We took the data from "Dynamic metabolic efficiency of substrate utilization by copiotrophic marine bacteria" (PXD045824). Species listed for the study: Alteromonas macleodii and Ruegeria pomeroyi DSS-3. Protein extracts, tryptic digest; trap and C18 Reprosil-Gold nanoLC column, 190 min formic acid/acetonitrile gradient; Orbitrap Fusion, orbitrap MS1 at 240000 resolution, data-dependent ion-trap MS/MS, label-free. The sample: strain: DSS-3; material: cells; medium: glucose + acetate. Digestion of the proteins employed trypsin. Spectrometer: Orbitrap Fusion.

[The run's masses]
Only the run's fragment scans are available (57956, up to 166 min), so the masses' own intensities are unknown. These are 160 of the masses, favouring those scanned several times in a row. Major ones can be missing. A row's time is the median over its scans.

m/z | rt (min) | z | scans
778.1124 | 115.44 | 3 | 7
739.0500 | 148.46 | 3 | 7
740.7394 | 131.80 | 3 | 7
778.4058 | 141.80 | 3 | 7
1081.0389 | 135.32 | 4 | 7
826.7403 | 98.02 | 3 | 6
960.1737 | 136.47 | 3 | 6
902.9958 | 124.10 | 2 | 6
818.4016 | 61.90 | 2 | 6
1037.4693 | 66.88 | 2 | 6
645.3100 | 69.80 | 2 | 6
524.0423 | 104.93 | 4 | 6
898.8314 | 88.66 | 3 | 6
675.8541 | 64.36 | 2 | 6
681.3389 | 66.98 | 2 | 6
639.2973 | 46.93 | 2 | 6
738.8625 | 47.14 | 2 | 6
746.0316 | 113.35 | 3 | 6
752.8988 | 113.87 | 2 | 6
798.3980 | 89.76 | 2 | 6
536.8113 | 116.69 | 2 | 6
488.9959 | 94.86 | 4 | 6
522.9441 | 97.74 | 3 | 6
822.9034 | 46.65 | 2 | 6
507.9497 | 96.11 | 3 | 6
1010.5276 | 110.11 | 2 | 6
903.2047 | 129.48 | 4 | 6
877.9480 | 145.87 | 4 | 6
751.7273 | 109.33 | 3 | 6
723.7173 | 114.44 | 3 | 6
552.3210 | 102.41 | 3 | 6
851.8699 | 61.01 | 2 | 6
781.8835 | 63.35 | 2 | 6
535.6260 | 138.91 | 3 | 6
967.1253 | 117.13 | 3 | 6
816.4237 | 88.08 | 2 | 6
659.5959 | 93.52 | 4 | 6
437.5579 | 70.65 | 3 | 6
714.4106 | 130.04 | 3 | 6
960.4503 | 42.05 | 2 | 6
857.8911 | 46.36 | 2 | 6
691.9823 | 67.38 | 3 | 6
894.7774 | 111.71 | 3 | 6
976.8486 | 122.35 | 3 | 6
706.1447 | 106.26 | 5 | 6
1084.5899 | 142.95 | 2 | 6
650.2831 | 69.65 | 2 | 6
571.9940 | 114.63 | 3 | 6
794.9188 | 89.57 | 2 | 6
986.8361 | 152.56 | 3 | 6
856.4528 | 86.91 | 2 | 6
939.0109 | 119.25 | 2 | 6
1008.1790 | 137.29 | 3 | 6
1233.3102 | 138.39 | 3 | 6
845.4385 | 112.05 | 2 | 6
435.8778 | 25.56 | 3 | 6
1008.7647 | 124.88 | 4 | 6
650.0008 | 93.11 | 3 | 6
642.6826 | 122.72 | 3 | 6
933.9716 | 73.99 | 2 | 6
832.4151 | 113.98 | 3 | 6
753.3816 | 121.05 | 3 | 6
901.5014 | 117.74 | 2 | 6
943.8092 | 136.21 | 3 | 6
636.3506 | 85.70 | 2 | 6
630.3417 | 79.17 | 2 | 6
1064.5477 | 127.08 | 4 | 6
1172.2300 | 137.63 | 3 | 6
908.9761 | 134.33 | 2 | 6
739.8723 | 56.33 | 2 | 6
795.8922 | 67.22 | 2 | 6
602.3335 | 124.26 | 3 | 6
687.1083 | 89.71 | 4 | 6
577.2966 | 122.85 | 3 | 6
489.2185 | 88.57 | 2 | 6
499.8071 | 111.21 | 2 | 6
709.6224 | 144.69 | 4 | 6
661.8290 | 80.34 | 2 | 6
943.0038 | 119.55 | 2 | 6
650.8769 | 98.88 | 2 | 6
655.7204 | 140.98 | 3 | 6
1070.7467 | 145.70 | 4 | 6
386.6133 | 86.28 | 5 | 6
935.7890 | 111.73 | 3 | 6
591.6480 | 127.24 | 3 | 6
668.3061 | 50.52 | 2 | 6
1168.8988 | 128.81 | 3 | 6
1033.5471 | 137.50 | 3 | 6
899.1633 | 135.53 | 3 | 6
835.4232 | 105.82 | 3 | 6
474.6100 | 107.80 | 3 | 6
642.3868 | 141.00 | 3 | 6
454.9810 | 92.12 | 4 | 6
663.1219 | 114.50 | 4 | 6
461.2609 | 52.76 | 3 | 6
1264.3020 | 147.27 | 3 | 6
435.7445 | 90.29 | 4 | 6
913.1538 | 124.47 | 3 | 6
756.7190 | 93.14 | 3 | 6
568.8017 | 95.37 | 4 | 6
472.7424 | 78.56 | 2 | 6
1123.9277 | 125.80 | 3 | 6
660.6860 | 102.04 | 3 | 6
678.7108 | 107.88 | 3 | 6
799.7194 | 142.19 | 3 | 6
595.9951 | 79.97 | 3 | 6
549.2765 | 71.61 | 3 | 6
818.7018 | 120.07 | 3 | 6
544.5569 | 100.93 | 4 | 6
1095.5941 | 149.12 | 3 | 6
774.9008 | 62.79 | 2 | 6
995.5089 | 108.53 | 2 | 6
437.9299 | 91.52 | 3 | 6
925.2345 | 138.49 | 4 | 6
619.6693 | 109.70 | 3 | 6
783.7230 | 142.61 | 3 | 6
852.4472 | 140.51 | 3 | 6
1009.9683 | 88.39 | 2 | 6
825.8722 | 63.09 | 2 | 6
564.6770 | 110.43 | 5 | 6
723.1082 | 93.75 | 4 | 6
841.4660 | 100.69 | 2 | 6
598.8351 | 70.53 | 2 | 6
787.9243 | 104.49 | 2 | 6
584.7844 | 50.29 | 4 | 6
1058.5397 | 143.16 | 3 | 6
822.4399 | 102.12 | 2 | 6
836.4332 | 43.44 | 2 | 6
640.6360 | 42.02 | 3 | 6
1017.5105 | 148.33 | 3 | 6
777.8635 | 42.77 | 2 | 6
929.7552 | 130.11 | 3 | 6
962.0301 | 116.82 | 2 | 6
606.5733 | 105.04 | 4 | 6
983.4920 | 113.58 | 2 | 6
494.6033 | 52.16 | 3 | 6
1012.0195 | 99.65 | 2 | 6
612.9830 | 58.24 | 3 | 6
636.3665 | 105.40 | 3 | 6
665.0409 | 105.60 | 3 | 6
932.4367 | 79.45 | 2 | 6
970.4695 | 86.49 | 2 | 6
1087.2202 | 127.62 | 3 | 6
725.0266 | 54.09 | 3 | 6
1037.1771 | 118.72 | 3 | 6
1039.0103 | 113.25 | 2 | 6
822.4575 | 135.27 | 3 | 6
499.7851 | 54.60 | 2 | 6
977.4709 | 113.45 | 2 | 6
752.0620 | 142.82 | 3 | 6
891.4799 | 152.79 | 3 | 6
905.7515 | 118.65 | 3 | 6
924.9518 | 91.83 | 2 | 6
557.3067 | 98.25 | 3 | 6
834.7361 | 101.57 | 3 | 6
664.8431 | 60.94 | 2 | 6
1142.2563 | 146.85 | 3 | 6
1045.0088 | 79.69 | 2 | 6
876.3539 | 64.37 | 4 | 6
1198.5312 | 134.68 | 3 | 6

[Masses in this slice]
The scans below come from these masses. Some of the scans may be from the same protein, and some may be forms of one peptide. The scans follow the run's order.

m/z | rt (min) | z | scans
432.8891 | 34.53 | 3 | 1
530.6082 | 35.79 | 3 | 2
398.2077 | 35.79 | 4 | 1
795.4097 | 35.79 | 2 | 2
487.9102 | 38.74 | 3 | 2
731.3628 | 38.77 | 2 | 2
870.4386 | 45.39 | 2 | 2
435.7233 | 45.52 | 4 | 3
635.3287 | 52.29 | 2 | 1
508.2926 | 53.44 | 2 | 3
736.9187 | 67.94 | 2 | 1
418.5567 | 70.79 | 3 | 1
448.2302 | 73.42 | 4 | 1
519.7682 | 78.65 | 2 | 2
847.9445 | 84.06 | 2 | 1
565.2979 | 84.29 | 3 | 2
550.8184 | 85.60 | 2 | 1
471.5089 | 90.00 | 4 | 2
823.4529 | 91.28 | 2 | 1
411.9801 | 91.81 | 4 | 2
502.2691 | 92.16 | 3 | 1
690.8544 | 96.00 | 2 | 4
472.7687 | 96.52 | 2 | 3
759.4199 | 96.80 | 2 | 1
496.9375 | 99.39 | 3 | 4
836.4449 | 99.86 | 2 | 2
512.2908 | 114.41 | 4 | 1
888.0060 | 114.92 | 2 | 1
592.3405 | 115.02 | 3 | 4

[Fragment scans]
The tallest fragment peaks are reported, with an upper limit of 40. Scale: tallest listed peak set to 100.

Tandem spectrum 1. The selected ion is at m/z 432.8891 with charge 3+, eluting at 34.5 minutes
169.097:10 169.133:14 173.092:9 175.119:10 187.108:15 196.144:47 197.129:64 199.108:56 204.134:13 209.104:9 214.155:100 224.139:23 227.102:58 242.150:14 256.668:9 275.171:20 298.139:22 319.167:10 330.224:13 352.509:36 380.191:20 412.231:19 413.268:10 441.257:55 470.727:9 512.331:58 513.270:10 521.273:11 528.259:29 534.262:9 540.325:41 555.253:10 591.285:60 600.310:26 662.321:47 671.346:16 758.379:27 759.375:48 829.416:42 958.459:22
Best hit: QIPEASASTHAGK
Confidence: high
From: D-3-phosphoglycerate dehydrogenase (serA, Q5LN57)
Matched peaks: {"a2+": 214.16, "y9+": 829.42, "y11+++": 352.51, "y11++": 528.26, "y8+": 758.38, "y6+": 600.31, "b2-H2O+": 224.14, "y10+": 958.46, "PEA internal": 298.14, "y3+": 275.17, "y4+": 412.23, "y7+": 671.35, "y2-NH3+": 187.11, "b2+": 242.15, "y2+": 204.13, "b5-H2O+": 521.27, "y10-H2O++": 470.73}
Likely interfering peptide: GRVQVPAGSQSGR/3 at m/z 433.57, with y1+ 175.12, b4+ 441.26, y5+ 534.26, b5+ 540.33, y6+ 591.29, y7+ 662.32, y8+ 759.38

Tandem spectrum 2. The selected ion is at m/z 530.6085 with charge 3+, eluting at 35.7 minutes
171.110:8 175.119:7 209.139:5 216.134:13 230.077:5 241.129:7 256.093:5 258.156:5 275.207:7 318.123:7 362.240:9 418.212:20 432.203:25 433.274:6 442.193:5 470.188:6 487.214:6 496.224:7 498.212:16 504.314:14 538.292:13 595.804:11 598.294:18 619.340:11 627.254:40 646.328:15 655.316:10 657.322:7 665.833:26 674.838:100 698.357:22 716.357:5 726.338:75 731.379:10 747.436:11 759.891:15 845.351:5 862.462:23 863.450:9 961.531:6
Best hit: AGIGTDNVDKDAASKK
Confidence: high
From: D-3-phosphoglycerate dehydrogenase (serA, Q5LN57)
Matched peaks: {"y13++": 674.84, "y13-H2O++": 665.83, "y8+": 862.46, "y15++": 759.89, "y12++": 646.33, "y5+": 504.31, "SK internal": 216.13, "y10++": 538.29, "y11++": 595.80, "y6+": 619.34, "y7+": 747.44, "y14++": 731.38, "y3+": 362.24, "y2+": 275.21, "y9+": 961.53, "y4+": 433.27, "DN internal": 230.08}
Likely interfering peptide: TRQPDGAHVEYC[+57.0215]R/3 at m/z 530.25, with y1+ 175.12, b2+ 258.16, y3+ 498.21, b5+ 598.29, y4+ 627.25, b6+ 655.32

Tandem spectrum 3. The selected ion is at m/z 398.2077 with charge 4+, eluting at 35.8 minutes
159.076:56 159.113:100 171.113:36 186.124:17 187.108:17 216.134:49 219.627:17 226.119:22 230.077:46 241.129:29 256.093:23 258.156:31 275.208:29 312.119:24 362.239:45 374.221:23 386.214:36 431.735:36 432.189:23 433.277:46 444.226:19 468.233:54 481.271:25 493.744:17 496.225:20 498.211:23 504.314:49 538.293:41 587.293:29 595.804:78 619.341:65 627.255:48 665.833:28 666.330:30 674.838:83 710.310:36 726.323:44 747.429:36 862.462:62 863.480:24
Same neutral mass as scan 2, at another charge and at about the same time. Recurring here: that scan's y4+, y5+, y6+, y7+, y8+, y10++, y11++ and y13++.
Best hit: AGIGTDNVDKDAASKK
Confidence: high
From: D-3-phosphoglycerate dehydrogenase (serA, Q5LN57)
Matched peaks: {"y13++": 674.84, "y11++": 595.80, "y6+": 619.34, "y8+": 862.46, "GT internal": 159.08, "SK internal": 216.13, "y5+": 504.31, "y4+": 433.28, "DN internal": 230.08, "y3+": 362.24, "y10++": 538.29, "GI internal": 171.11, "y8++": 431.74, "y7+": 747.43, "y13-NH3++": 666.33, "y11-NH3++": 587.29, "y2+": 275.21, "y13-H2O++": 665.83, "y9++": 481.27, "y7++": 374.22}

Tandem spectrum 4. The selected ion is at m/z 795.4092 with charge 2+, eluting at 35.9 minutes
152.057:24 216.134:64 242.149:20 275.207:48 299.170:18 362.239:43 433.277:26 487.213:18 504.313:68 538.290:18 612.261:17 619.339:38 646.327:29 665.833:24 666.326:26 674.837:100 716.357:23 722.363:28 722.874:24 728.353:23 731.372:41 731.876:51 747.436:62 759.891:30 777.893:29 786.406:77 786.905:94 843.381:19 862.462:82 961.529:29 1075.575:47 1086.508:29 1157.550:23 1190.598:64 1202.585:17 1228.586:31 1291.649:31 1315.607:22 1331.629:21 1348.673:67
The same neutral mass as scan 2, in a different charge state and at about the same time. Shared peaks include scan 2's y6+, y7+, y8+, y9+, y10++, y12++, y13++ and y15++.
Best hit: AGIGTDNVDKDAASKK
Confidence: high
From: D-3-phosphoglycerate dehydrogenase (serA, Q5LN57)
Matched peaks: {"y13++": 674.84, "precursor-H2O++ isotope": 786.91, "y8+": 862.46, "precursor-H2O++": 786.41, "y5+": 504.31, "y13+": 1348.67, "y11+": 1190.60, "SK internal": 216.13, "y7+": 747.44, "y2+": 275.21, "y10+": 1075.58, "y3+": 362.24, "y6+": 619.34, "b13+": 1228.59, "y12+": 1291.65, "y15++": 759.89, "y12++": 646.33, "y9+": 961.53, "b11+": 1086.51, "b15++": 722.36, "y4+": 433.28, "y13-NH3++": 666.33, "y13-H2O++": 665.83, "b12+": 1157.55, "b8+": 728.35, "b14+": 1315.61, "b3+": 242.15, "b9+": 843.38, "y10++": 538.29, "b4+": 299.17, "b7-NH3+": 612.26}

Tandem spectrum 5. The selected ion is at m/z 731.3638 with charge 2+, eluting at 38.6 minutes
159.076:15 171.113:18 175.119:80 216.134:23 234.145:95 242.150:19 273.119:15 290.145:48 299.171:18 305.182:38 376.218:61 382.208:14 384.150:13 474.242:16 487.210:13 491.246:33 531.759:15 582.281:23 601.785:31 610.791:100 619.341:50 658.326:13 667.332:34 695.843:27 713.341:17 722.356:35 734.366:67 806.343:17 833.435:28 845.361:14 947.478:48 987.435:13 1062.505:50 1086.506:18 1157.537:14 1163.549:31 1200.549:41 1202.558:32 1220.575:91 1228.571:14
Relative to scan 3, this peptide measures about 128.09 Da lighter. Shifted by that mass: that scan's y3+ to 234.15 (y2+ here), y4+ to 305.18 (y3+ here), y5+ to 376.22 (y4+ here), y6+ to 491.25 (y5+ here), y7+ to 619.34 (y6+ here).
Best hit: AGIGTDNVDKDAASK
Confidence: high
From: D-3-phosphoglycerate dehydrogenase (serA, Q5LN57)
Matched peaks: {"y12++": 610.79, "y2+": 234.15, "y12+": 1220.58, "y7+": 734.37, "y4+": 376.22, "y6+": 619.34, "y10+": 1062.51, "y9+": 947.48, "y3+": 305.18, "precursor-H2O++": 722.36, "y13++": 667.33, "y5+": 491.25, "y12-H2O+": 1202.56, "y12-H2O++": 601.79, "y11+": 1163.55, "y8+": 833.44, "y14++": 695.84, "y2-H2O+": 216.13, "y11++": 582.28, "b3+": 242.15, "b11+": 1086.51, "GI internal": 171.11, "b4+": 299.17, "y9++": 474.24, "y10++": 531.76, "GT internal": 159.08, "b5-H2O+": 382.21, "b13+": 1228.57, "b12+": 1157.54, "y13-H2O++": 658.33}

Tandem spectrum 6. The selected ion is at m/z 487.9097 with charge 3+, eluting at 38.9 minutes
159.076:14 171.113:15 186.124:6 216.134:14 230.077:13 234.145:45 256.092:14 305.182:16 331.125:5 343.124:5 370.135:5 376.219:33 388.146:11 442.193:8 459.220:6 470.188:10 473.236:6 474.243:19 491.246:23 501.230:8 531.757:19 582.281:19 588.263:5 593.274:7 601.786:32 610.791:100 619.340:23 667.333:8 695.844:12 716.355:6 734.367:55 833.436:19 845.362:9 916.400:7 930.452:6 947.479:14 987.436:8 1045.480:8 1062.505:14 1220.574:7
The same neutral mass as scan 5, in a different charge state and at about the same time. Shared peaks include that scan's y9++, y10+, y10++, y11++, y12+, y12++, y13++ and y14++.
Best hit: AGIGTDNVDKDAASK
Confidence: high
From: D-3-phosphoglycerate dehydrogenase (serA, Q5LN57)
Matched peaks: {"y12++": 610.79, "y7+": 734.37, "y2+": 234.15, "y4+": 376.22, "y12-H2O++": 601.79, "y6+": 619.34, "y5+": 491.25, "y9++": 474.24, "y10++": 531.76, "y11++": 582.28, "y8+": 833.44, "y3+": 305.18, "GI internal": 171.11, "GT internal": 159.08, "y9+": 947.48, "y10+": 1062.51, "y2-H2O+": 216.13, "DN internal": 230.08, "y14++": 695.84, "GTDN internal": 388.15, "y10-NH3+": 1045.48, "y13++": 667.33, "y12+": 1220.57, "y7-H2O+": 716.36, "y9-NH3+": 930.45, "y5-H2O+": 473.24, "TDN internal": 331.13}

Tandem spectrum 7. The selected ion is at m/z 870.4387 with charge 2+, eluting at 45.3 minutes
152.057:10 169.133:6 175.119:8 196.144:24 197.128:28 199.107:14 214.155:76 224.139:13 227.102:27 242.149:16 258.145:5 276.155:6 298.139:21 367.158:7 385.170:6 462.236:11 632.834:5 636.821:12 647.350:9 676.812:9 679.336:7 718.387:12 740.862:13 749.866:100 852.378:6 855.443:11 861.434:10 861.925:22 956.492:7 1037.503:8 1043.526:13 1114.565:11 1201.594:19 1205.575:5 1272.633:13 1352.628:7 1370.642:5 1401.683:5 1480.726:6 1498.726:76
Relative to scan 1, this peptide measures about 443.22 Da heavier. The peaks in common include scan 1's b2+. Moved by the same mass: that scan's y2+ to 647.35 (y5+ here), y3+ to 718.39 (y6+ here), y4+ to 855.44 (y7+ here), y6+ to 1043.53 (y9+ here), y7+ to 1114.57 (y10+ here).
Best hit: QIPEASASTHAGKWEK
Confidence: high
From: D-3-phosphoglycerate dehydrogenase (serA, Q5LN57)
Matched peaks: {"y14++": 749.87, "y14+": 1498.73, "a2+": 214.16, "PE internal": 227.10, "precursor-NH3++": 861.93, "PEA internal": 298.14, "y11+": 1201.59, "b2+": 242.15, "PE-CO internal": 199.11, "y9+": 1043.53, "y12+": 1272.63, "b2-H2O+": 224.14, "y14-H2O++": 740.86, "y6+": 718.39, "y12++": 636.82, "y3+": 462.24, "y10+": 1114.57, "y7+": 855.44, "precursor-H2O++": 861.43, "y5+": 647.35, "b7-H2O+": 679.34, "y8+": 956.49, "y2+": 276.16, "PEAS internal": 385.17, "y14-H2O+": 1480.73, "y13+": 1401.68, "y2-H2O+": 258.15}

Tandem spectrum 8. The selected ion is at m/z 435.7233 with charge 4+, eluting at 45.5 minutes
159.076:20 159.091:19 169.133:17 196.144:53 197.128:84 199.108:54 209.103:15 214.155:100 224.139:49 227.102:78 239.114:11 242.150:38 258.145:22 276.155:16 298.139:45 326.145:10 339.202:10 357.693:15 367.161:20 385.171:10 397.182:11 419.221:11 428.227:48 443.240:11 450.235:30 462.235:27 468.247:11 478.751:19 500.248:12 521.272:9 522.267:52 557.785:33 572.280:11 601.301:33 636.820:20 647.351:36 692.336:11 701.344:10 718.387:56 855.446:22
Same neutral mass as scan 7, in a different charge state and at about the same time. Recurring here: scan 7's b2+, y2+, y3+, y5+, y6+, y7+ and y12++.
Best hit: QIPEASASTHAGKWEK
Confidence: high
From: D-3-phosphoglycerate dehydrogenase (serA, Q5LN57)
Matched peaks: {"a2+": 214.16, "PE internal": 227.10, "y6+": 718.39, "PE-CO internal": 199.11, "y9++": 522.27, "b2-H2O+": 224.14, "y7++": 428.23, "PEA internal": 298.14, "b2+": 242.15, "y5+": 647.35, "y11++": 601.30, "y10++": 557.79, "b4-H2O+": 450.24, "y3+": 462.24, "y7+": 855.45, "y2-H2O+": 258.15, "AS internal": 159.08, "y12++": 636.82, "y8++": 478.75, "immonium W": 159.09, "y2+": 276.16, "HA internal": 209.10, "y14+++": 500.25, "ASTH internal": 397.18, "TH internal": 239.11, "AGKW internal": 443.24, "b4+": 468.25, "y13-H2O++": 692.34, "y7-H2O++": 419.22, "PEAS internal": 385.17, "b3+": 339.20, "STH internal": 326.15, "y13++": 701.34, "b5-H2O+": 521.27}

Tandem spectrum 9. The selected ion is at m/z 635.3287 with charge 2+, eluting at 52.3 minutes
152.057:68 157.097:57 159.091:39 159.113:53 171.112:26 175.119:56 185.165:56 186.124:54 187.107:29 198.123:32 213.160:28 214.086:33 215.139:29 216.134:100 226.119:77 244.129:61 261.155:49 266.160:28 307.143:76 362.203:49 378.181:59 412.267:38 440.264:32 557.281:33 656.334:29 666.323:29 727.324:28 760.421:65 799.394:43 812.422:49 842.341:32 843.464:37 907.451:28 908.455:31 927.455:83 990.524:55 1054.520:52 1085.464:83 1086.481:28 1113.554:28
Best hit: SKFM[+15.9949]GVELTNK
Confidence: high
From: D-3-phosphoglycerate dehydrogenase (serA, Q5LN57)
Matched peaks: {"b2+": 216.13, "y7+": 760.42, "y2-NH3+": 244.13, "y9-CH4SO+": 990.52, "y9+": 1054.52, "y2+": 261.16, "y3+": 362.20, "b2-H2O+": 198.12, "b8+": 908.46, "b6+": 666.32, "y8+": 907.45}

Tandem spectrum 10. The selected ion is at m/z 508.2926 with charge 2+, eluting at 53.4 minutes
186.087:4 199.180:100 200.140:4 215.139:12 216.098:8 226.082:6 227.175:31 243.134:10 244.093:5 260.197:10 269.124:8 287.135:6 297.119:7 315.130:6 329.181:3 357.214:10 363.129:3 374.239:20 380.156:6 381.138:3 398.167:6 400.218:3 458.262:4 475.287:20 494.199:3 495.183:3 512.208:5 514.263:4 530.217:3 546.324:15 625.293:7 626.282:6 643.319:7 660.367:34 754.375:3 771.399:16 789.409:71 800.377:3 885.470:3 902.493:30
Best hit: ILENATNLK
Confidence: high
From: D-3-phosphoglycerate dehydrogenase (serA, Q5LN57)
Matched peaks: {"a2+": 199.18, "y7+": 789.41, "y6+": 660.37, "b2+": 227.18, "y8+": 902.49, "y4+": 475.29, "y3+": 374.24, "y7-H2O+": 771.40, "y5+": 546.32, "LE-CO internal": 215.14, "y2+": 260.20, "LE internal": 243.13, "y3-NH3+": 357.21, "TN internal": 216.10, "NAT-H2O internal": 269.12, "ENA-H2O internal": 297.12, "EN-H2O internal": 226.08, "NAT internal": 287.14, "ENA internal": 315.13, "EN internal": 244.09, "y4-NH3+": 458.26, "NA internal": 186.09, "y8-NH3+": 885.47, "TNL internal": 329.18, "ATNL internal": 400.22}

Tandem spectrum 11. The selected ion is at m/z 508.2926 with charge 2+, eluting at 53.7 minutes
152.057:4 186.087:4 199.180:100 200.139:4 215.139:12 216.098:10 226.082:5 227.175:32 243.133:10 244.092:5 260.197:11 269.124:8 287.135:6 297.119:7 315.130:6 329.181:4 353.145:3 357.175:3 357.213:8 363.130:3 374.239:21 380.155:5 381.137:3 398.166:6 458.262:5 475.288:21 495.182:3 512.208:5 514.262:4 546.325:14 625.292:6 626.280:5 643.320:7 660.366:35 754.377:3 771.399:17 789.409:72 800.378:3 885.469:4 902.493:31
The same precursor as scan 10 and at about the same time. The peaks in common include scan 10's b2+, y2+, y3+, y4+, y5+, y6+, y7+ and y8+.
Best hit: ILENATNLK
Confidence: high
From: D-3-phosphoglycerate dehydrogenase (serA, Q5LN57)
Matched peaks: {"a2+": 199.18, "y7+": 789.41, "y6+": 660.37, "b2+": 227.18, "y8+": 902.49, "y4+": 475.29, "y3+": 374.24, "y7-H2O+": 771.40, "y5+": 546.33, "LE-CO internal": 215.14, "y2+": 260.20, "LE internal": 243.13, "TN internal": 216.10, "y3-NH3+": 357.21, "NAT-H2O internal": 269.12, "ENA-H2O internal": 297.12, "ENA internal": 315.13, "NAT internal": 287.14, "EN-H2O internal": 226.08, "EN internal": 244.09, "y4-NH3+": 458.26, "NA internal": 186.09, "y8-NH3+": 885.47, "TNL internal": 329.18, "LEN internal": 357.18}

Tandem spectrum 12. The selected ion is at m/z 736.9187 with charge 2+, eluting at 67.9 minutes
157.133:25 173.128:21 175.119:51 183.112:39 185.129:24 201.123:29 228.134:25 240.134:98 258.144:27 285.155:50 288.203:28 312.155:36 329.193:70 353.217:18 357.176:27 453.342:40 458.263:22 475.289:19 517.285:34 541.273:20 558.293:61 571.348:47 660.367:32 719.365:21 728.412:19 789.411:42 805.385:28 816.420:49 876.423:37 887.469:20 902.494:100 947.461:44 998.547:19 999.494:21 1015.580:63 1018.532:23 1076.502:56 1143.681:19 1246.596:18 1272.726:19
Against scan 10, this peptide measures about 457.25 Da heavier. The peaks in common include that scan's y4+, y6+, y7+ and y8+.
Best hit: VTEKILENATNLK
Confidence: high
From: D-3-phosphoglycerate dehydrogenase (serA, Q5LN57)
Matched peaks: {"y8+": 902.49, "y9+": 1015.58, "b5+": 571.35, "y7+": 789.41, "b2-H2O+": 183.11, "b3-H2O+": 312.16, "y6+": 660.37, "b2+": 201.12, "LEN internal": 357.18, "b4+": 458.26, "a2+": 173.13, "b9+": 998.55, "precursor-NH3++": 728.41, "y10+": 1143.68, "y4+": 475.29, "y11+": 1272.73}

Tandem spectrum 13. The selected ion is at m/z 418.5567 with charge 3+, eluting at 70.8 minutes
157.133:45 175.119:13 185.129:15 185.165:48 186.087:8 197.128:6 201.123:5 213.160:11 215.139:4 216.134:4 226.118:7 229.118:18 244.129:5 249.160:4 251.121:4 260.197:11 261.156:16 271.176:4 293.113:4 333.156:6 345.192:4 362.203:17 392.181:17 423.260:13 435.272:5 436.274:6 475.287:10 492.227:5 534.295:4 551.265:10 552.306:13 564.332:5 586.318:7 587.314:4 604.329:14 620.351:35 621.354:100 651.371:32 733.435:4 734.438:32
Against scan 9, this peptide measures about 15.99 Da lighter. Recurring here: scan 9's b2+, y2+ and y3+.
Best hit: SKFMGVELTNK
Confidence: high
From: D-3-phosphoglycerate dehydrogenase (serA, Q5LN57)
Matched peaks: {"y3+": 362.20, "y2+": 261.16, "y5+": 604.33, "b5+": 551.27, "y4+": 475.29, "y5-H2O+": 586.32, "y2-NH3+": 244.13, "b2+": 216.13, "b3-H2O+": 345.19}

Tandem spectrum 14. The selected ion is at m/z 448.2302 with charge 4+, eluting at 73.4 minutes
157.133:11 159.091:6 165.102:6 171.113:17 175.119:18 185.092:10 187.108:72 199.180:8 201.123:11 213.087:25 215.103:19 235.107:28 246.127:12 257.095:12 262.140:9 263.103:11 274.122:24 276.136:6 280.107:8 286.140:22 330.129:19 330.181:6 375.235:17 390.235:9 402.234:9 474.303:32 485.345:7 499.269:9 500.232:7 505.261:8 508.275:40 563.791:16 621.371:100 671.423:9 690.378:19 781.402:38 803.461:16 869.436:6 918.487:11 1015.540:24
Best hit: GIDVDFQPDLGKDKDK
Confidence: high
From: D-3-phosphoglycerate dehydrogenase (serA, Q5LN57)
Matched peaks: {"y3-NH3++": 187.11, "y9++": 508.28, "y9+": 1015.54, "b3+": 286.14, "DVD internal": 330.13, "y6+": 690.38, "b2+": 171.11, "y7+": 803.46, "y10-NH3++": 563.79, "y8+": 918.49, "y3+": 390.24, "y9-H2O++": 499.27, "y2+": 262.14, "y7++": 402.23, "y4+": 505.26, "b5+": 500.23}

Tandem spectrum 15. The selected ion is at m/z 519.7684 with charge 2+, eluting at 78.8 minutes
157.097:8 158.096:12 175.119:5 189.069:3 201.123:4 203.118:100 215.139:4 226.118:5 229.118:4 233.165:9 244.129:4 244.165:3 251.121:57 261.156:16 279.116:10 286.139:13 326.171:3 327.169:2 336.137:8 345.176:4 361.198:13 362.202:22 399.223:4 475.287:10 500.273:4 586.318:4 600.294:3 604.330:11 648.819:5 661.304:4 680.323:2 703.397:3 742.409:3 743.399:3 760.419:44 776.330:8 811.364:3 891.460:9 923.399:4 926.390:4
Against scan 13, the neutral mass is about 215.13 Da lighter. Recurring here: that scan's y2+, y3+, y4+ and y5+. Shifted by that mass: that scan's b5+ to 336.14 (b3+ here).
Best hit: FMGVELTNK
Confidence: high
From: D-3-phosphoglycerate dehydrogenase (serA, Q5LN57)
Matched peaks: {"a2+": 251.12, "y7+": 760.42, "y3+": 362.20, "y2+": 261.16, "GVE internal": 286.14, "y5+": 604.33, "y4+": 475.29, "b2+": 279.12, "y8+": 891.46, "b3+": 336.14, "GV internal": 157.10, "y2-NH3+": 244.13, "VE internal": 229.12, "GVEL internal": 399.22, "y3-NH3+": 345.18, "LT internal": 215.14, "VE-CO internal": 201.12, "y5-H2O+": 586.32, "y6+": 703.40, "y7-NH3+": 743.40, "y7-H2O+": 742.41, "MG internal": 189.07}

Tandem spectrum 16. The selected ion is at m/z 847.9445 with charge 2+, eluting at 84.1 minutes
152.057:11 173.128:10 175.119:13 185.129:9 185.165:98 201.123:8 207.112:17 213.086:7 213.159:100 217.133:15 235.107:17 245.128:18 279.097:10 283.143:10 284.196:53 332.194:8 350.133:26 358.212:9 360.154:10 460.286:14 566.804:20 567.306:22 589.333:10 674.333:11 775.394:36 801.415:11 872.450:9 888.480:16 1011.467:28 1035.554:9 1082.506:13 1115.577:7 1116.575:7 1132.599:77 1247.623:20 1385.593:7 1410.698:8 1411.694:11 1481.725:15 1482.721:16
Best hit: VIAYDPFLGEEKANK as its M+1 isotope
Confidence: high
From: D-3-phosphoglycerate dehydrogenase (serA, Q5LN57)
Matched peaks: {"b2+": 213.16, "a2+": 185.17, "y10+": 1132.60, "b3+": 284.20, "y7+": 775.39, "AYD internal": 350.13, "y10++ isotope": 567.31, "y11+": 1247.62, "y10++": 566.80, "PF internal": 245.13, "AY internal": 235.11, "AY-CO internal": 207.11, "y13+ isotope": 1482.72, "y8+": 888.48, "y13+": 1481.73, "PF-CO internal": 217.13, "y4+": 460.29, "y12+ isotope": 1411.69, "DPF internal": 360.15, "YD internal": 279.10, "y5+": 589.33, "y9+": 1035.55, "IA internal": 185.13, "PFL internal": 358.21, "y12+": 1410.70, "y3+": 332.19, "y10-NH3+ isotope": 1116.58, "DP internal": 213.09, "y10-NH3+": 1115.58}

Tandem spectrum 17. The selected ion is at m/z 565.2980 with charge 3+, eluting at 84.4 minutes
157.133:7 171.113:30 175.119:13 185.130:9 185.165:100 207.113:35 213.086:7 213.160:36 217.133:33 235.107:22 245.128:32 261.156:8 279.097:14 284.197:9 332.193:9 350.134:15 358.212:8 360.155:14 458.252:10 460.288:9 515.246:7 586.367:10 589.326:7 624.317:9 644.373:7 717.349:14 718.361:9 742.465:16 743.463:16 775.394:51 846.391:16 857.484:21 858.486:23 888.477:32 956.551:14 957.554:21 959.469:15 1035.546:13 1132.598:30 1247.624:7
Best hit: VIAYDPFLGEEKANK
Confidence: high
From: D-3-phosphoglycerate dehydrogenase (serA, Q5LN57)
Matched peaks: {"a2+": 185.17, "y7+": 775.39, "b2+": 213.16, "AY-CO internal": 207.11, "PF-CO internal": 217.13, "y8+": 888.48, "PF internal": 245.13, "LG internal": 171.11, "y10+": 1132.60, "AY internal": 235.11, "AYD internal": 350.13, "DPF internal": 360.16, "YD internal": 279.10, "y9+": 1035.55, "b3+": 284.20, "y4+": 460.29, "y3+": 332.19, "IA internal": 185.13, "y11++": 624.32, "PFL internal": 358.21, "y2+": 261.16, "DP internal": 213.09, "IA-CO internal": 157.13, "y5+": 589.33, "y11+": 1247.62}

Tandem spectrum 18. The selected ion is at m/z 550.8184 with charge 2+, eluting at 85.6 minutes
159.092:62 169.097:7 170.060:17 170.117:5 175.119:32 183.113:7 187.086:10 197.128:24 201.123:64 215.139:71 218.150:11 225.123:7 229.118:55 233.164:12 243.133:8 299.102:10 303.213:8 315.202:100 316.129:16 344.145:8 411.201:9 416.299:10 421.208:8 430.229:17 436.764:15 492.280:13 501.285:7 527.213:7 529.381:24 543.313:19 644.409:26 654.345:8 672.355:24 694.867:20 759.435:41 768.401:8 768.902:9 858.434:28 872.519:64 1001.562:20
Best hit: VELDDLLKR
Confidence: high
From: D-3-phosphoglycerate dehydrogenase (serA, Q5LN57)
Matched peaks: {"y7+": 872.52, "a2+": 201.12, "b2+": 229.12, "y6+": 759.44, "y1+": 175.12, "y5+": 644.41, "y4+": 529.38, "y8+": 1001.56, "y7++": 436.76, "y8-H2O++": 492.28, "y3+": 416.30, "y2+": 303.21, "LDD internal": 344.15, "y8++": 501.29}
Likely interfering peptide: EIWEIDPAK/2 at m/z 550.78, with y2+ 218.15, b2+ 243.13, y3+ 315.20, y4+ 430.23, y5+ 543.31, y6+ 672.36, y7+ 858.43

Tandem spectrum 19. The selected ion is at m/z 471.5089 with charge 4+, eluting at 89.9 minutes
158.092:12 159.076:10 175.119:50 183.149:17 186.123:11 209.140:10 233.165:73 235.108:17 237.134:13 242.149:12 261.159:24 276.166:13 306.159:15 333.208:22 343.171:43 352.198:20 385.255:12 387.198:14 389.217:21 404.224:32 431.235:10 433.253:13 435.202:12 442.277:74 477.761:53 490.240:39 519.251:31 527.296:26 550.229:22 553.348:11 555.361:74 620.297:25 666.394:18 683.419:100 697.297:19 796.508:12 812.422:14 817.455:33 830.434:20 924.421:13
Best hit: RADFITLHVPLTDQTR
Confidence: high
From: D-3-phosphoglycerate dehydrogenase (serA, Q5LN57)
Matched peaks: {"b8++": 477.76, "y1+": 175.12, "b3+": 343.17, "b4+": 490.24, "b7+": 817.46, "y3+": 404.22, "y4+": 519.25, "b9++": 527.30, "y5+": 620.30, "TLH internal": 352.20, "y7+": 830.43, "y3-NH3+": 387.20, "y7-H2O+": 812.42, "y2+": 276.17, "y1-NH3+": 158.09}

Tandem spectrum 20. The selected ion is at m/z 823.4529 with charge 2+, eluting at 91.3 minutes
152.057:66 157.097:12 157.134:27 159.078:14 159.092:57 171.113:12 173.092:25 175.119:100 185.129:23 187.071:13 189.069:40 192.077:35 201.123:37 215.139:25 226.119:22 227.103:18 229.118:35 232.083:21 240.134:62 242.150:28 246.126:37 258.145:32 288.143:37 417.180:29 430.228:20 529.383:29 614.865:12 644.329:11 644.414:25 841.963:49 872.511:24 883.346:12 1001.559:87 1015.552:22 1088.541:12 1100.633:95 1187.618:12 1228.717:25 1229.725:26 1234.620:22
Best hit: MGVEKVELDDLLKR as its M+1 isotope
Confidence: high
From: D-3-phosphoglycerate dehydrogenase (serA, Q5LN57)
Matched peaks: {"y1+": 175.12, "y9+": 1100.63, "y8+": 1001.56, "b2+": 189.07, "b3+": 288.14, "b4+": 417.18, "y4+": 529.38, "y10+ isotope": 1229.73, "y10+": 1228.72, "y5+": 644.41, "y7+": 872.51, "y10++": 614.87}

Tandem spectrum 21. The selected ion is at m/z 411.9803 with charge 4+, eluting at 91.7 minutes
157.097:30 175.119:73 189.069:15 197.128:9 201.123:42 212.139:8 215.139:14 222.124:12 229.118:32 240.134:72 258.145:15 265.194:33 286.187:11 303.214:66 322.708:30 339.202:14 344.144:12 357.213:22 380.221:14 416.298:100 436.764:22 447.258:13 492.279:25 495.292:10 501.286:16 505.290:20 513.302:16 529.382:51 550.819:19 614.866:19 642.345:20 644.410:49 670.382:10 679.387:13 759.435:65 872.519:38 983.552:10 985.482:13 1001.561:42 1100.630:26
Against scan 18, the neutral mass is about 544.27 Da heavier. Recurring here: scan 18's y3+, y4+, y5+, y6+, y7+, y7++, y8+ and y8++.
Best hit: MGVEKVELDDLLKR
Confidence: high
From: D-3-phosphoglycerate dehydrogenase (serA, Q5LN57)
Matched peaks: {"y3+": 416.30, "y1+": 175.12, "EK-H2O internal": 240.13, "y2+": 303.21, "y6+": 759.44, "y4+": 529.38, "y5+": 644.41, "VE-CO internal": 201.12, "y8+": 1001.56, "y7+": 872.52, "y4++": 265.19, "VE internal": 229.12, "GV internal": 157.10, "y5++": 322.71, "y9+": 1100.63, "y8-H2O++": 492.28, "VEK internal": 357.21, "y7++": 436.76, "y13+++": 505.29, "y10++": 614.87, "y9++": 550.82, "y8++": 501.29, "EK internal": 258.15, "b2+": 189.07, "VEK-H2O internal": 339.20, "y6++": 380.22, "y11++": 679.39, "LDD internal": 344.14, "y2-NH3+": 286.19, "y11-H2O++": 670.38, "y8-H2O+": 983.55}

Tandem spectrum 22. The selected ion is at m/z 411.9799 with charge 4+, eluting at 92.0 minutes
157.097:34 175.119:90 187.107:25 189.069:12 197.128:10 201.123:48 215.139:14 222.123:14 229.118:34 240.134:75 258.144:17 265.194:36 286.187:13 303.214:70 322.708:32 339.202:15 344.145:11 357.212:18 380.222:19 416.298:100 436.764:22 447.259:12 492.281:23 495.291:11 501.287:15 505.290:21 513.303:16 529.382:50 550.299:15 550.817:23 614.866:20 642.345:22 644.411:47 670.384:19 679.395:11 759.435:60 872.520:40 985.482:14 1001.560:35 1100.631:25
The same precursor as scan 21 and at about the same time. The peaks in common include scan 21's y7+, y7++, y8+, y8++, y9+, y9++, y10++ and y13+++.
Best hit: MGVEKVELDDLLKR
Confidence: high
From: D-3-phosphoglycerate dehydrogenase (serA, Q5LN57)
Matched peaks: {"y3+": 416.30, "y1+": 175.12, "EK-H2O internal": 240.13, "y2+": 303.21, "y6+": 759.44, "y4+": 529.38, "VE-CO internal": 201.12, "y5+": 644.41, "y7+": 872.52, "y4++": 265.19, "y8+": 1001.56, "VE internal": 229.12, "GV internal": 157.10, "y5++": 322.71, "y9+": 1100.63, "y9++": 550.82, "y8-H2O++": 492.28, "y7++": 436.76, "y13+++": 505.29, "y10++": 614.87, "y6++": 380.22, "y11-H2O++": 670.38, "VEK internal": 357.21, "EK internal": 258.14, "y8++": 501.29, "VEK-H2O internal": 339.20, "y2-NH3+": 286.19, "b2+": 189.07, "LDD internal": 344.15}

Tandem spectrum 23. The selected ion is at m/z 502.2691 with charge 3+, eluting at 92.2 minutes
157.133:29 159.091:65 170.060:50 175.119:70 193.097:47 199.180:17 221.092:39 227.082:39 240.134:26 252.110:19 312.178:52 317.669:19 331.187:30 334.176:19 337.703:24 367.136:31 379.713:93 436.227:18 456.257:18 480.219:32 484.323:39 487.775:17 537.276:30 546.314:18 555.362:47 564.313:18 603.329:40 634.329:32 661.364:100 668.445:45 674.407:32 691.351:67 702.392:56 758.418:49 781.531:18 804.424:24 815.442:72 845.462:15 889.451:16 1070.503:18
Best hit: M[+15.9949]GVEKVELDDLLK
Confidence: low
From: D-3-phosphoglycerate dehydrogenase (serA, Q5LN57), if the peptide is right
Matched peaks: {"y5+": 603.33, "b3-CH4SO+": 240.13, "y7+": 845.46}
Likely interfering peptide: AIDRFVIGPNTFR/3 at m/z 502.61, with y1+ 175.12, b4+ 456.26, y4+ 537.28, y5+ 634.33, y6+ 691.35, b6+ 702.39

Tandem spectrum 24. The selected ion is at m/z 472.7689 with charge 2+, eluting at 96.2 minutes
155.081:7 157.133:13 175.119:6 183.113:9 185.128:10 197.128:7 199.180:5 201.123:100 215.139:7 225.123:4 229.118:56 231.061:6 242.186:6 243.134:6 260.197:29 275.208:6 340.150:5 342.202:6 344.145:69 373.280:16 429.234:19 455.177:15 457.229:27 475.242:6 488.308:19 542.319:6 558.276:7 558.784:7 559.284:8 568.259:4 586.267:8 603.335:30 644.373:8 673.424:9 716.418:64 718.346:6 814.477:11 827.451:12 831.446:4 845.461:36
Compared with scan 18, this peptide measures about 156.10 Da lighter. Recurring here: that scan's b2+. Shifted by that mass: scan 18's y3+ to 260.20 (y2+ here), y4+ to 373.28 (y3+ here), y5+ to 488.31 (y4+ here), y6+ to 603.34 (y5+ here), y7+ to 716.42 (y6+ here).
Best hit: VELDDLLK
Confidence: high
From: D-3-phosphoglycerate dehydrogenase (serA, Q5LN57)
Matched peaks: {"a2+": 201.12, "LDD internal": 344.15, "y6+": 716.42, "b2+": 229.12, "y7+": 845.46, "y5+": 603.34, "y2+": 260.20, "b4+": 457.23, "a4+": 429.23, "y4+": 488.31, "y3+": 373.28, "y7-H2O+": 827.45, "EL-CO internal": 215.14, "y2-H2O+": 242.19, "b3+": 342.20, "EL internal": 243.13, "DD internal": 231.06, "EL-H2O internal": 225.12}

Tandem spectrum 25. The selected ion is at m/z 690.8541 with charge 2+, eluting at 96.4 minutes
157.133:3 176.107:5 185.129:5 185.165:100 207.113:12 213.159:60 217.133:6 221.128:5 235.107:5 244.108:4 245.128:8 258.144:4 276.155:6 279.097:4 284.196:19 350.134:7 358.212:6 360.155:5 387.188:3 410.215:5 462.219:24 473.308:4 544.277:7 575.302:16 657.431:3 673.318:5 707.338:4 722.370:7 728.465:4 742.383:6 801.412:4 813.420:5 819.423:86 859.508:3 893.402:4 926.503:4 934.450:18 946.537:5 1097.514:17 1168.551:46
Against scan 17, the neutral mass is about 313.18 Da lighter. The peaks in common include scan 17's b2+ and b3+. Shifted by that mass: scan 17's y5+ to 276.16 (y2+ here), y7+ to 462.22 (y4+ here), y8+ to 575.30 (y5+ here), y9+ to 722.37 (y6+ here), y10+ to 819.42 (y7+ here).
Best hit: VIAYDPFLGEEK
Confidence: high
From: D-3-phosphoglycerate dehydrogenase (serA, Q5LN57)
Matched peaks: {"a2+": 185.17, "y7+": 819.42, "b2+": 213.16, "y10+": 1168.55, "y4+": 462.22, "b3+": 284.20, "y8+": 934.45, "y9+": 1097.51, "y5+": 575.30, "AY-CO internal": 207.11, "PF internal": 245.13, "AYD internal": 350.13, "y6+": 722.37, "b5-H2O+": 544.28, "PF-CO internal": 217.13, "y2+": 276.16, "PFL internal": 358.21, "PFLGEE internal": 673.32, "IA internal": 185.13, "AY internal": 235.11, "DPF internal": 360.16, "y7++": 410.22, "y2-H2O+": 258.14, "y7-H2O+": 801.41, "YD internal": 279.10, "IA-CO internal": 157.13, "y3-H2O+": 387.19}

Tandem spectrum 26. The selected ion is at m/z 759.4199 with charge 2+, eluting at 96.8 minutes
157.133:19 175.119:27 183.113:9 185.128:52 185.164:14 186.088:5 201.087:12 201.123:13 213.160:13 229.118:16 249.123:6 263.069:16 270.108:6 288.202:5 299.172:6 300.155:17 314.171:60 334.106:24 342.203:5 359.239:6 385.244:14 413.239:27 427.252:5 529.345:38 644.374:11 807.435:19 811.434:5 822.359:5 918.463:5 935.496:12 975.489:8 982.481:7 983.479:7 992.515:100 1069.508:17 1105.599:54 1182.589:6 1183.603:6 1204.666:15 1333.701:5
Best hit: LAEVIGQYDGLAIR
Confidence: high
From: D-3-phosphoglycerate dehydrogenase (serA, Q5LN57)
Matched peaks: {"y9+": 992.52, "b3+": 314.17, "y10+": 1105.60, "b2+": 185.13, "y5+": 529.35, "y1+": 175.12, "b4+": 413.24, "a2+": 157.13, "y7+": 807.44, "AEV internal": 300.16, "EV internal": 229.12, "y11+": 1204.67, "VI-CO internal": 185.16, "a4+": 385.24, "EV-CO internal": 201.12, "VI internal": 213.16, "AE internal": 201.09, "y8+": 935.50, "y6+": 644.37, "y9-NH3+": 975.49, "y3+": 359.24, "IGQ internal": 299.17, "y12+": 1333.70, "GQ internal": 186.09, "y2+": 288.20, "y8-NH3+": 918.46, "EVI internal": 342.20}

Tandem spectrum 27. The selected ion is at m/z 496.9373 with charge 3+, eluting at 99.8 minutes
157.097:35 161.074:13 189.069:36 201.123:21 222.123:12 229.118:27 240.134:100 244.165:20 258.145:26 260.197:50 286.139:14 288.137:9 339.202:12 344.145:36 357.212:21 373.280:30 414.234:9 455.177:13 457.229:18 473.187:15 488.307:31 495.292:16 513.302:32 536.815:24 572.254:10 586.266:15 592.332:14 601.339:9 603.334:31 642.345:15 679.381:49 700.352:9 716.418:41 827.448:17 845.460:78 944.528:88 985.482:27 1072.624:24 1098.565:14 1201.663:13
Against scan 22, this peptide measures about 156.10 Da lighter. Recurring here: scan 22's b2+. Shifted by that mass: scan 22's y3+ to 260.20 (y2+ here), y4+ to 373.28 (y3+ here), y5+ to 488.31 (y4+ here), y6+ to 603.33 (y5+ here), y7+ to 716.42 (y6+ here).
Best hit: MGVEKVELDDLLK
Confidence: high
From: D-3-phosphoglycerate dehydrogenase (serA, Q5LN57)
Matched peaks: {"EK-H2O internal": 240.13, "y8+": 944.53, "y7+": 845.46, "y2+": 260.20, "y12++": 679.38, "y6+": 716.42, "b2+": 189.07, "LDD internal": 344.15, "GV internal": 157.10, "y4+": 488.31, "y5+": 603.33, "y3+": 373.28, "VE internal": 229.12, "EK internal": 258.15, "y9++": 536.82, "y9+": 1072.62, "VEK internal": 357.21, "VE-CO internal": 201.12, "VELD internal": 457.23, "y7-H2O+": 827.45, "ELDD internal": 473.19, "y10-H2O++": 592.33, "GVE internal": 286.14, "a2+": 161.07, "y10+": 1201.66, "VEK-H2O internal": 339.20, "GVEK internal": 414.23, "b3+": 288.14, "y10++": 601.34}

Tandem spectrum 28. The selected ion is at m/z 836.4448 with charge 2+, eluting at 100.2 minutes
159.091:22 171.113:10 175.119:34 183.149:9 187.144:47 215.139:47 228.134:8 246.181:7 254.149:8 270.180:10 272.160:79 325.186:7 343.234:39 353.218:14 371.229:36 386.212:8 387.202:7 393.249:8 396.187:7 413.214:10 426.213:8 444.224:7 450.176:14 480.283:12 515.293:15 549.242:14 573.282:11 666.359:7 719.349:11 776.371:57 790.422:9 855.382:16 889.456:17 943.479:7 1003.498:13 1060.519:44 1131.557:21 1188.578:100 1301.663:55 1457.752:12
Best hit: TLGVIGAGNIGGIVC[+57.0215]DR
Confidence: high
From: D-3-phosphoglycerate dehydrogenase (serA, Q5LN57)
Matched peaks: {"y12+": 1188.58, "b3+": 272.16, "y7+": 776.37, "y13+": 1301.66, "a2+": 187.14, "b2+": 215.14, "y10+": 1060.52, "a4+": 343.23, "b4+": 371.23, "y1+": 175.12, "y11+": 1131.56, "y8+": 889.46, "y4+": 549.24, "b4-H2O+": 353.22, "y3+": 450.18, "y9+": 1003.50, "y15+": 1457.75, "y6+": 719.35, "LG internal": 171.11, "LGV internal": 270.18, "b3-H2O+": 254.15, "NI internal": 228.13}

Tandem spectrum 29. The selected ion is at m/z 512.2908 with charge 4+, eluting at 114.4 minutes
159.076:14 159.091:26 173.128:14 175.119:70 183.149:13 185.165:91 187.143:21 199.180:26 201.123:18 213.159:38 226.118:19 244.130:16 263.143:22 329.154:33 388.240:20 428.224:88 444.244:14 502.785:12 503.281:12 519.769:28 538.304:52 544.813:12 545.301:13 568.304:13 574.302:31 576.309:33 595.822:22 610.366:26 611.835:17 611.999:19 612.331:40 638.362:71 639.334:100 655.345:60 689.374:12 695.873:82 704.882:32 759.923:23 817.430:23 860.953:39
Best hit: VLISDKLSDAAVQIFRDR
Confidence: high
From: D-3-phosphoglycerate dehydrogenase (serA, Q5LN57)
Matched peaks: {"y11++": 639.33, "a2+": 185.17, "y12++": 695.87, "y1+": 175.12, "y9++": 538.30, "y16+++ isotope": 612.33, "y15++": 860.95, "b2+": 213.16, "y15+++": 574.30, "y14++": 817.43, "y13++": 759.92, "y10++": 595.82, "y16+++": 612.00, "IS internal": 201.12, "DK internal": 244.13, "IS-CO internal": 173.13, "ISDK internal": 444.24, "y8++": 502.79, "y5-NH3+": 689.37}

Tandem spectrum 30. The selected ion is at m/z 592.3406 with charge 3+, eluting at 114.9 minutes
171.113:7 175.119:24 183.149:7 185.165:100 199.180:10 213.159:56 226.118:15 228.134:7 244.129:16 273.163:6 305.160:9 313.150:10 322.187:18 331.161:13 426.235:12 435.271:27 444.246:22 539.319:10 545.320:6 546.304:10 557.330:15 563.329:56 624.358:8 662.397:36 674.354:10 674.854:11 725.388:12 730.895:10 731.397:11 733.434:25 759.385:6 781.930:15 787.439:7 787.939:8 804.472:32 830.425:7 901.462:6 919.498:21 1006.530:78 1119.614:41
Relative to scan 29, this peptide measures about 271.13 Da lighter. Shared peaks include that scan's b2+ and y1+. Moved by the same mass, divided by the ion's charge: scan 29's y13++ to 624.36 (y11++ here), y15++ to 725.39 (y13++ here).
Best hit: VLISDKLSDAAVQIFR
Confidence: high
From: D-3-phosphoglycerate dehydrogenase (serA, Q5LN57)
Matched peaks: {"a2+": 185.17, "y9+": 1006.53, "y4+": 563.33, "b2+": 213.16, "y10+": 1119.61, "y5+": 662.40, "y7+": 804.47, "y3+": 435.27, "y6+": 733.43, "y1+": 175.12, "ISDK internal": 444.25, "y8+": 919.50, "y2+": 322.19, "DK internal": 244.13, "y14++": 781.93, "SDK internal": 331.16, "y13++": 725.39, "y4-NH3+": 546.30, "SDK-H2O internal": 313.15, "y2-NH3+": 305.16, "y11++": 624.36, "AV internal": 171.11, "y7-NH3+": 787.44, "VQ internal": 228.13, "y4-H2O+": 545.32}

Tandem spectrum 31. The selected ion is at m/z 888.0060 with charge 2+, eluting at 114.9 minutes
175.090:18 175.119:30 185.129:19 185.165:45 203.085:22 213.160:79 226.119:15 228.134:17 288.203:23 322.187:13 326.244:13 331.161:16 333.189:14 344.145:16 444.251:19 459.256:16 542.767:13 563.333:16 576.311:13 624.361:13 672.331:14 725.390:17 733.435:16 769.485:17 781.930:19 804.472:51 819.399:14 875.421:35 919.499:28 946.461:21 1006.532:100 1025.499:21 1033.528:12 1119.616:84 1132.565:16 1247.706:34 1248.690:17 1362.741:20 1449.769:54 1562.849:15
Same neutral mass as scan 30, in a different charge state and at about the same time. The peaks in common include that scan's y6+, y7+, y8+, y9+, y10+, y11++, y13++ and y14++.
Best hit: VLISDKLSDAAVQIFR
Confidence: high
From: D-3-phosphoglycerate dehydrogenase (serA, Q5LN57)
Matched peaks: {"y9+": 1006.53, "y10+": 1119.62, "b2+": 213.16, "y13+": 1449.77, "y7+": 804.47, "a2+": 185.17, "y11+": 1247.71, "y1+": 175.12, "y8+": 919.50, "y12+": 1362.74, "y14++": 781.93, "VQ internal": 228.13, "y13++": 725.39, "b7+": 769.49, "y6+": 733.44, "SDK internal": 331.16, "y4+": 563.33, "y14+": 1562.85, "b3+": 326.24, "y2+": 322.19, "y11++": 624.36}

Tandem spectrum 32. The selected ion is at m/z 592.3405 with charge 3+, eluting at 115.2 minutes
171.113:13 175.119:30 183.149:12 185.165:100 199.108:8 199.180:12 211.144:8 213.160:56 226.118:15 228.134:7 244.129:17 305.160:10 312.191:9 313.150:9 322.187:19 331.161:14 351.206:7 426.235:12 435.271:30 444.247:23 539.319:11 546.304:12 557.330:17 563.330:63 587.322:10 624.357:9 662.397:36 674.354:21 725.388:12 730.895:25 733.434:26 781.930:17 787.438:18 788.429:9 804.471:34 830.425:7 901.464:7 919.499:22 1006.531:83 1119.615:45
The same precursor as scan 30 and at about the same time. Recurring here: that scan's y6+, y7+, y8+, y9+, y10+, y11++, y13++ and y14++.
Best hit: VLISDKLSDAAVQIFR
Confidence: high
From: D-3-phosphoglycerate dehydrogenase (serA, Q5LN57)
Matched peaks: {"a2+": 185.17, "y9+": 1006.53, "y4+": 563.33, "b2+": 213.16, "y10+": 1119.62, "y5+": 662.40, "y7+": 804.47, "y1+": 175.12, "y3+": 435.27, "y6+": 733.43, "ISDK internal": 444.25, "y8+": 919.50, "y2+": 322.19, "y7-NH3+": 787.44, "DK internal": 244.13, "y14++": 781.93, "SDK internal": 331.16, "AV internal": 171.11, "y13++": 725.39, "y4-NH3+": 546.30, "y2-NH3+": 305.16, "SDK-H2O internal": 313.15, "y11++": 624.36, "VQ internal": 228.13}

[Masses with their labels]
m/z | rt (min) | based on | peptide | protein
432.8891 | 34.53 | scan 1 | QIPEASASTHAGK | serA
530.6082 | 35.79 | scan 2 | AGIGTDNVDKDAASKK | serA
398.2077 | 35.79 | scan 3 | AGIGTDNVDKDAASKK | serA
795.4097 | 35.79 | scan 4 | AGIGTDNVDKDAASKK | serA
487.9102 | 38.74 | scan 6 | AGIGTDNVDKDAASK | serA
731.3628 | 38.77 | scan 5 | AGIGTDNVDKDAASK | serA
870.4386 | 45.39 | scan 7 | QIPEASASTHAGKWEK | serA
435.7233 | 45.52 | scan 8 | QIPEASASTHAGKWEK | serA
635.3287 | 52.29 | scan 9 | SKFM[+15.9949]GVELTNK | serA
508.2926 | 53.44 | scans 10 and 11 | ILENATNLK | serA
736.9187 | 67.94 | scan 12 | VTEKILENATNLK | serA
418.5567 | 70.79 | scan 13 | SKFMGVELTNK | serA
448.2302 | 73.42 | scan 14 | GIDVDFQPDLGKDKDK | serA
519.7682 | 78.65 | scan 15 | FMGVELTNK | serA
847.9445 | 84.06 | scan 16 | VIAYDPFLGEEKANK as its M+1 isotope | serA
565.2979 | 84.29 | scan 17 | VIAYDPFLGEEKANK | serA
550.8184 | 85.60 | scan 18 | VELDDLLKR | serA
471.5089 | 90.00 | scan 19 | RADFITLHVPLTDQTR | serA
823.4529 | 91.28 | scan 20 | MGVEKVELDDLLKR as its M+1 isotope | serA
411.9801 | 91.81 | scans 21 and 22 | MGVEKVELDDLLKR | serA
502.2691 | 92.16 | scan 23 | M[+15.9949]GVEKVELDDLLK (uncertain) | serA, if the peptide is right
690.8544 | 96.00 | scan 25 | VIAYDPFLGEEK | serA
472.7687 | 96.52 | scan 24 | VELDDLLK | serA
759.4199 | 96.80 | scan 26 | LAEVIGQYDGLAIR | serA
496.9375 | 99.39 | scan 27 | MGVEKVELDDLLK | serA
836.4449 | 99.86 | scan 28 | TLGVIGAGNIGGIVC[+57.0215]DR | serA
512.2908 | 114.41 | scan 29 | VLISDKLSDAAVQIFRDR | serA
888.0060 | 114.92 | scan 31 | VLISDKLSDAAVQIFR | serA
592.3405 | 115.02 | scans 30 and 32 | VLISDKLSDAAVQIFR | serA

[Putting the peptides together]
- Scans 1, 2, 3, 4, 5, 6, 7, 8, 9, 10, 11, 12, 13, 14, 15, 16, 17, 18, 19, 20, 21, 22, 24, 25, 26, 27, 28, 29, 30, 31 and 32: 20 peptides of D-3-phosphoglycerate dehydrogenase (serA, Q5LN57). These scans cover residues 5-52, 57-69, 74-89, 118-161 and 169-212 of its 531 residues. Scan 23 may belong here too.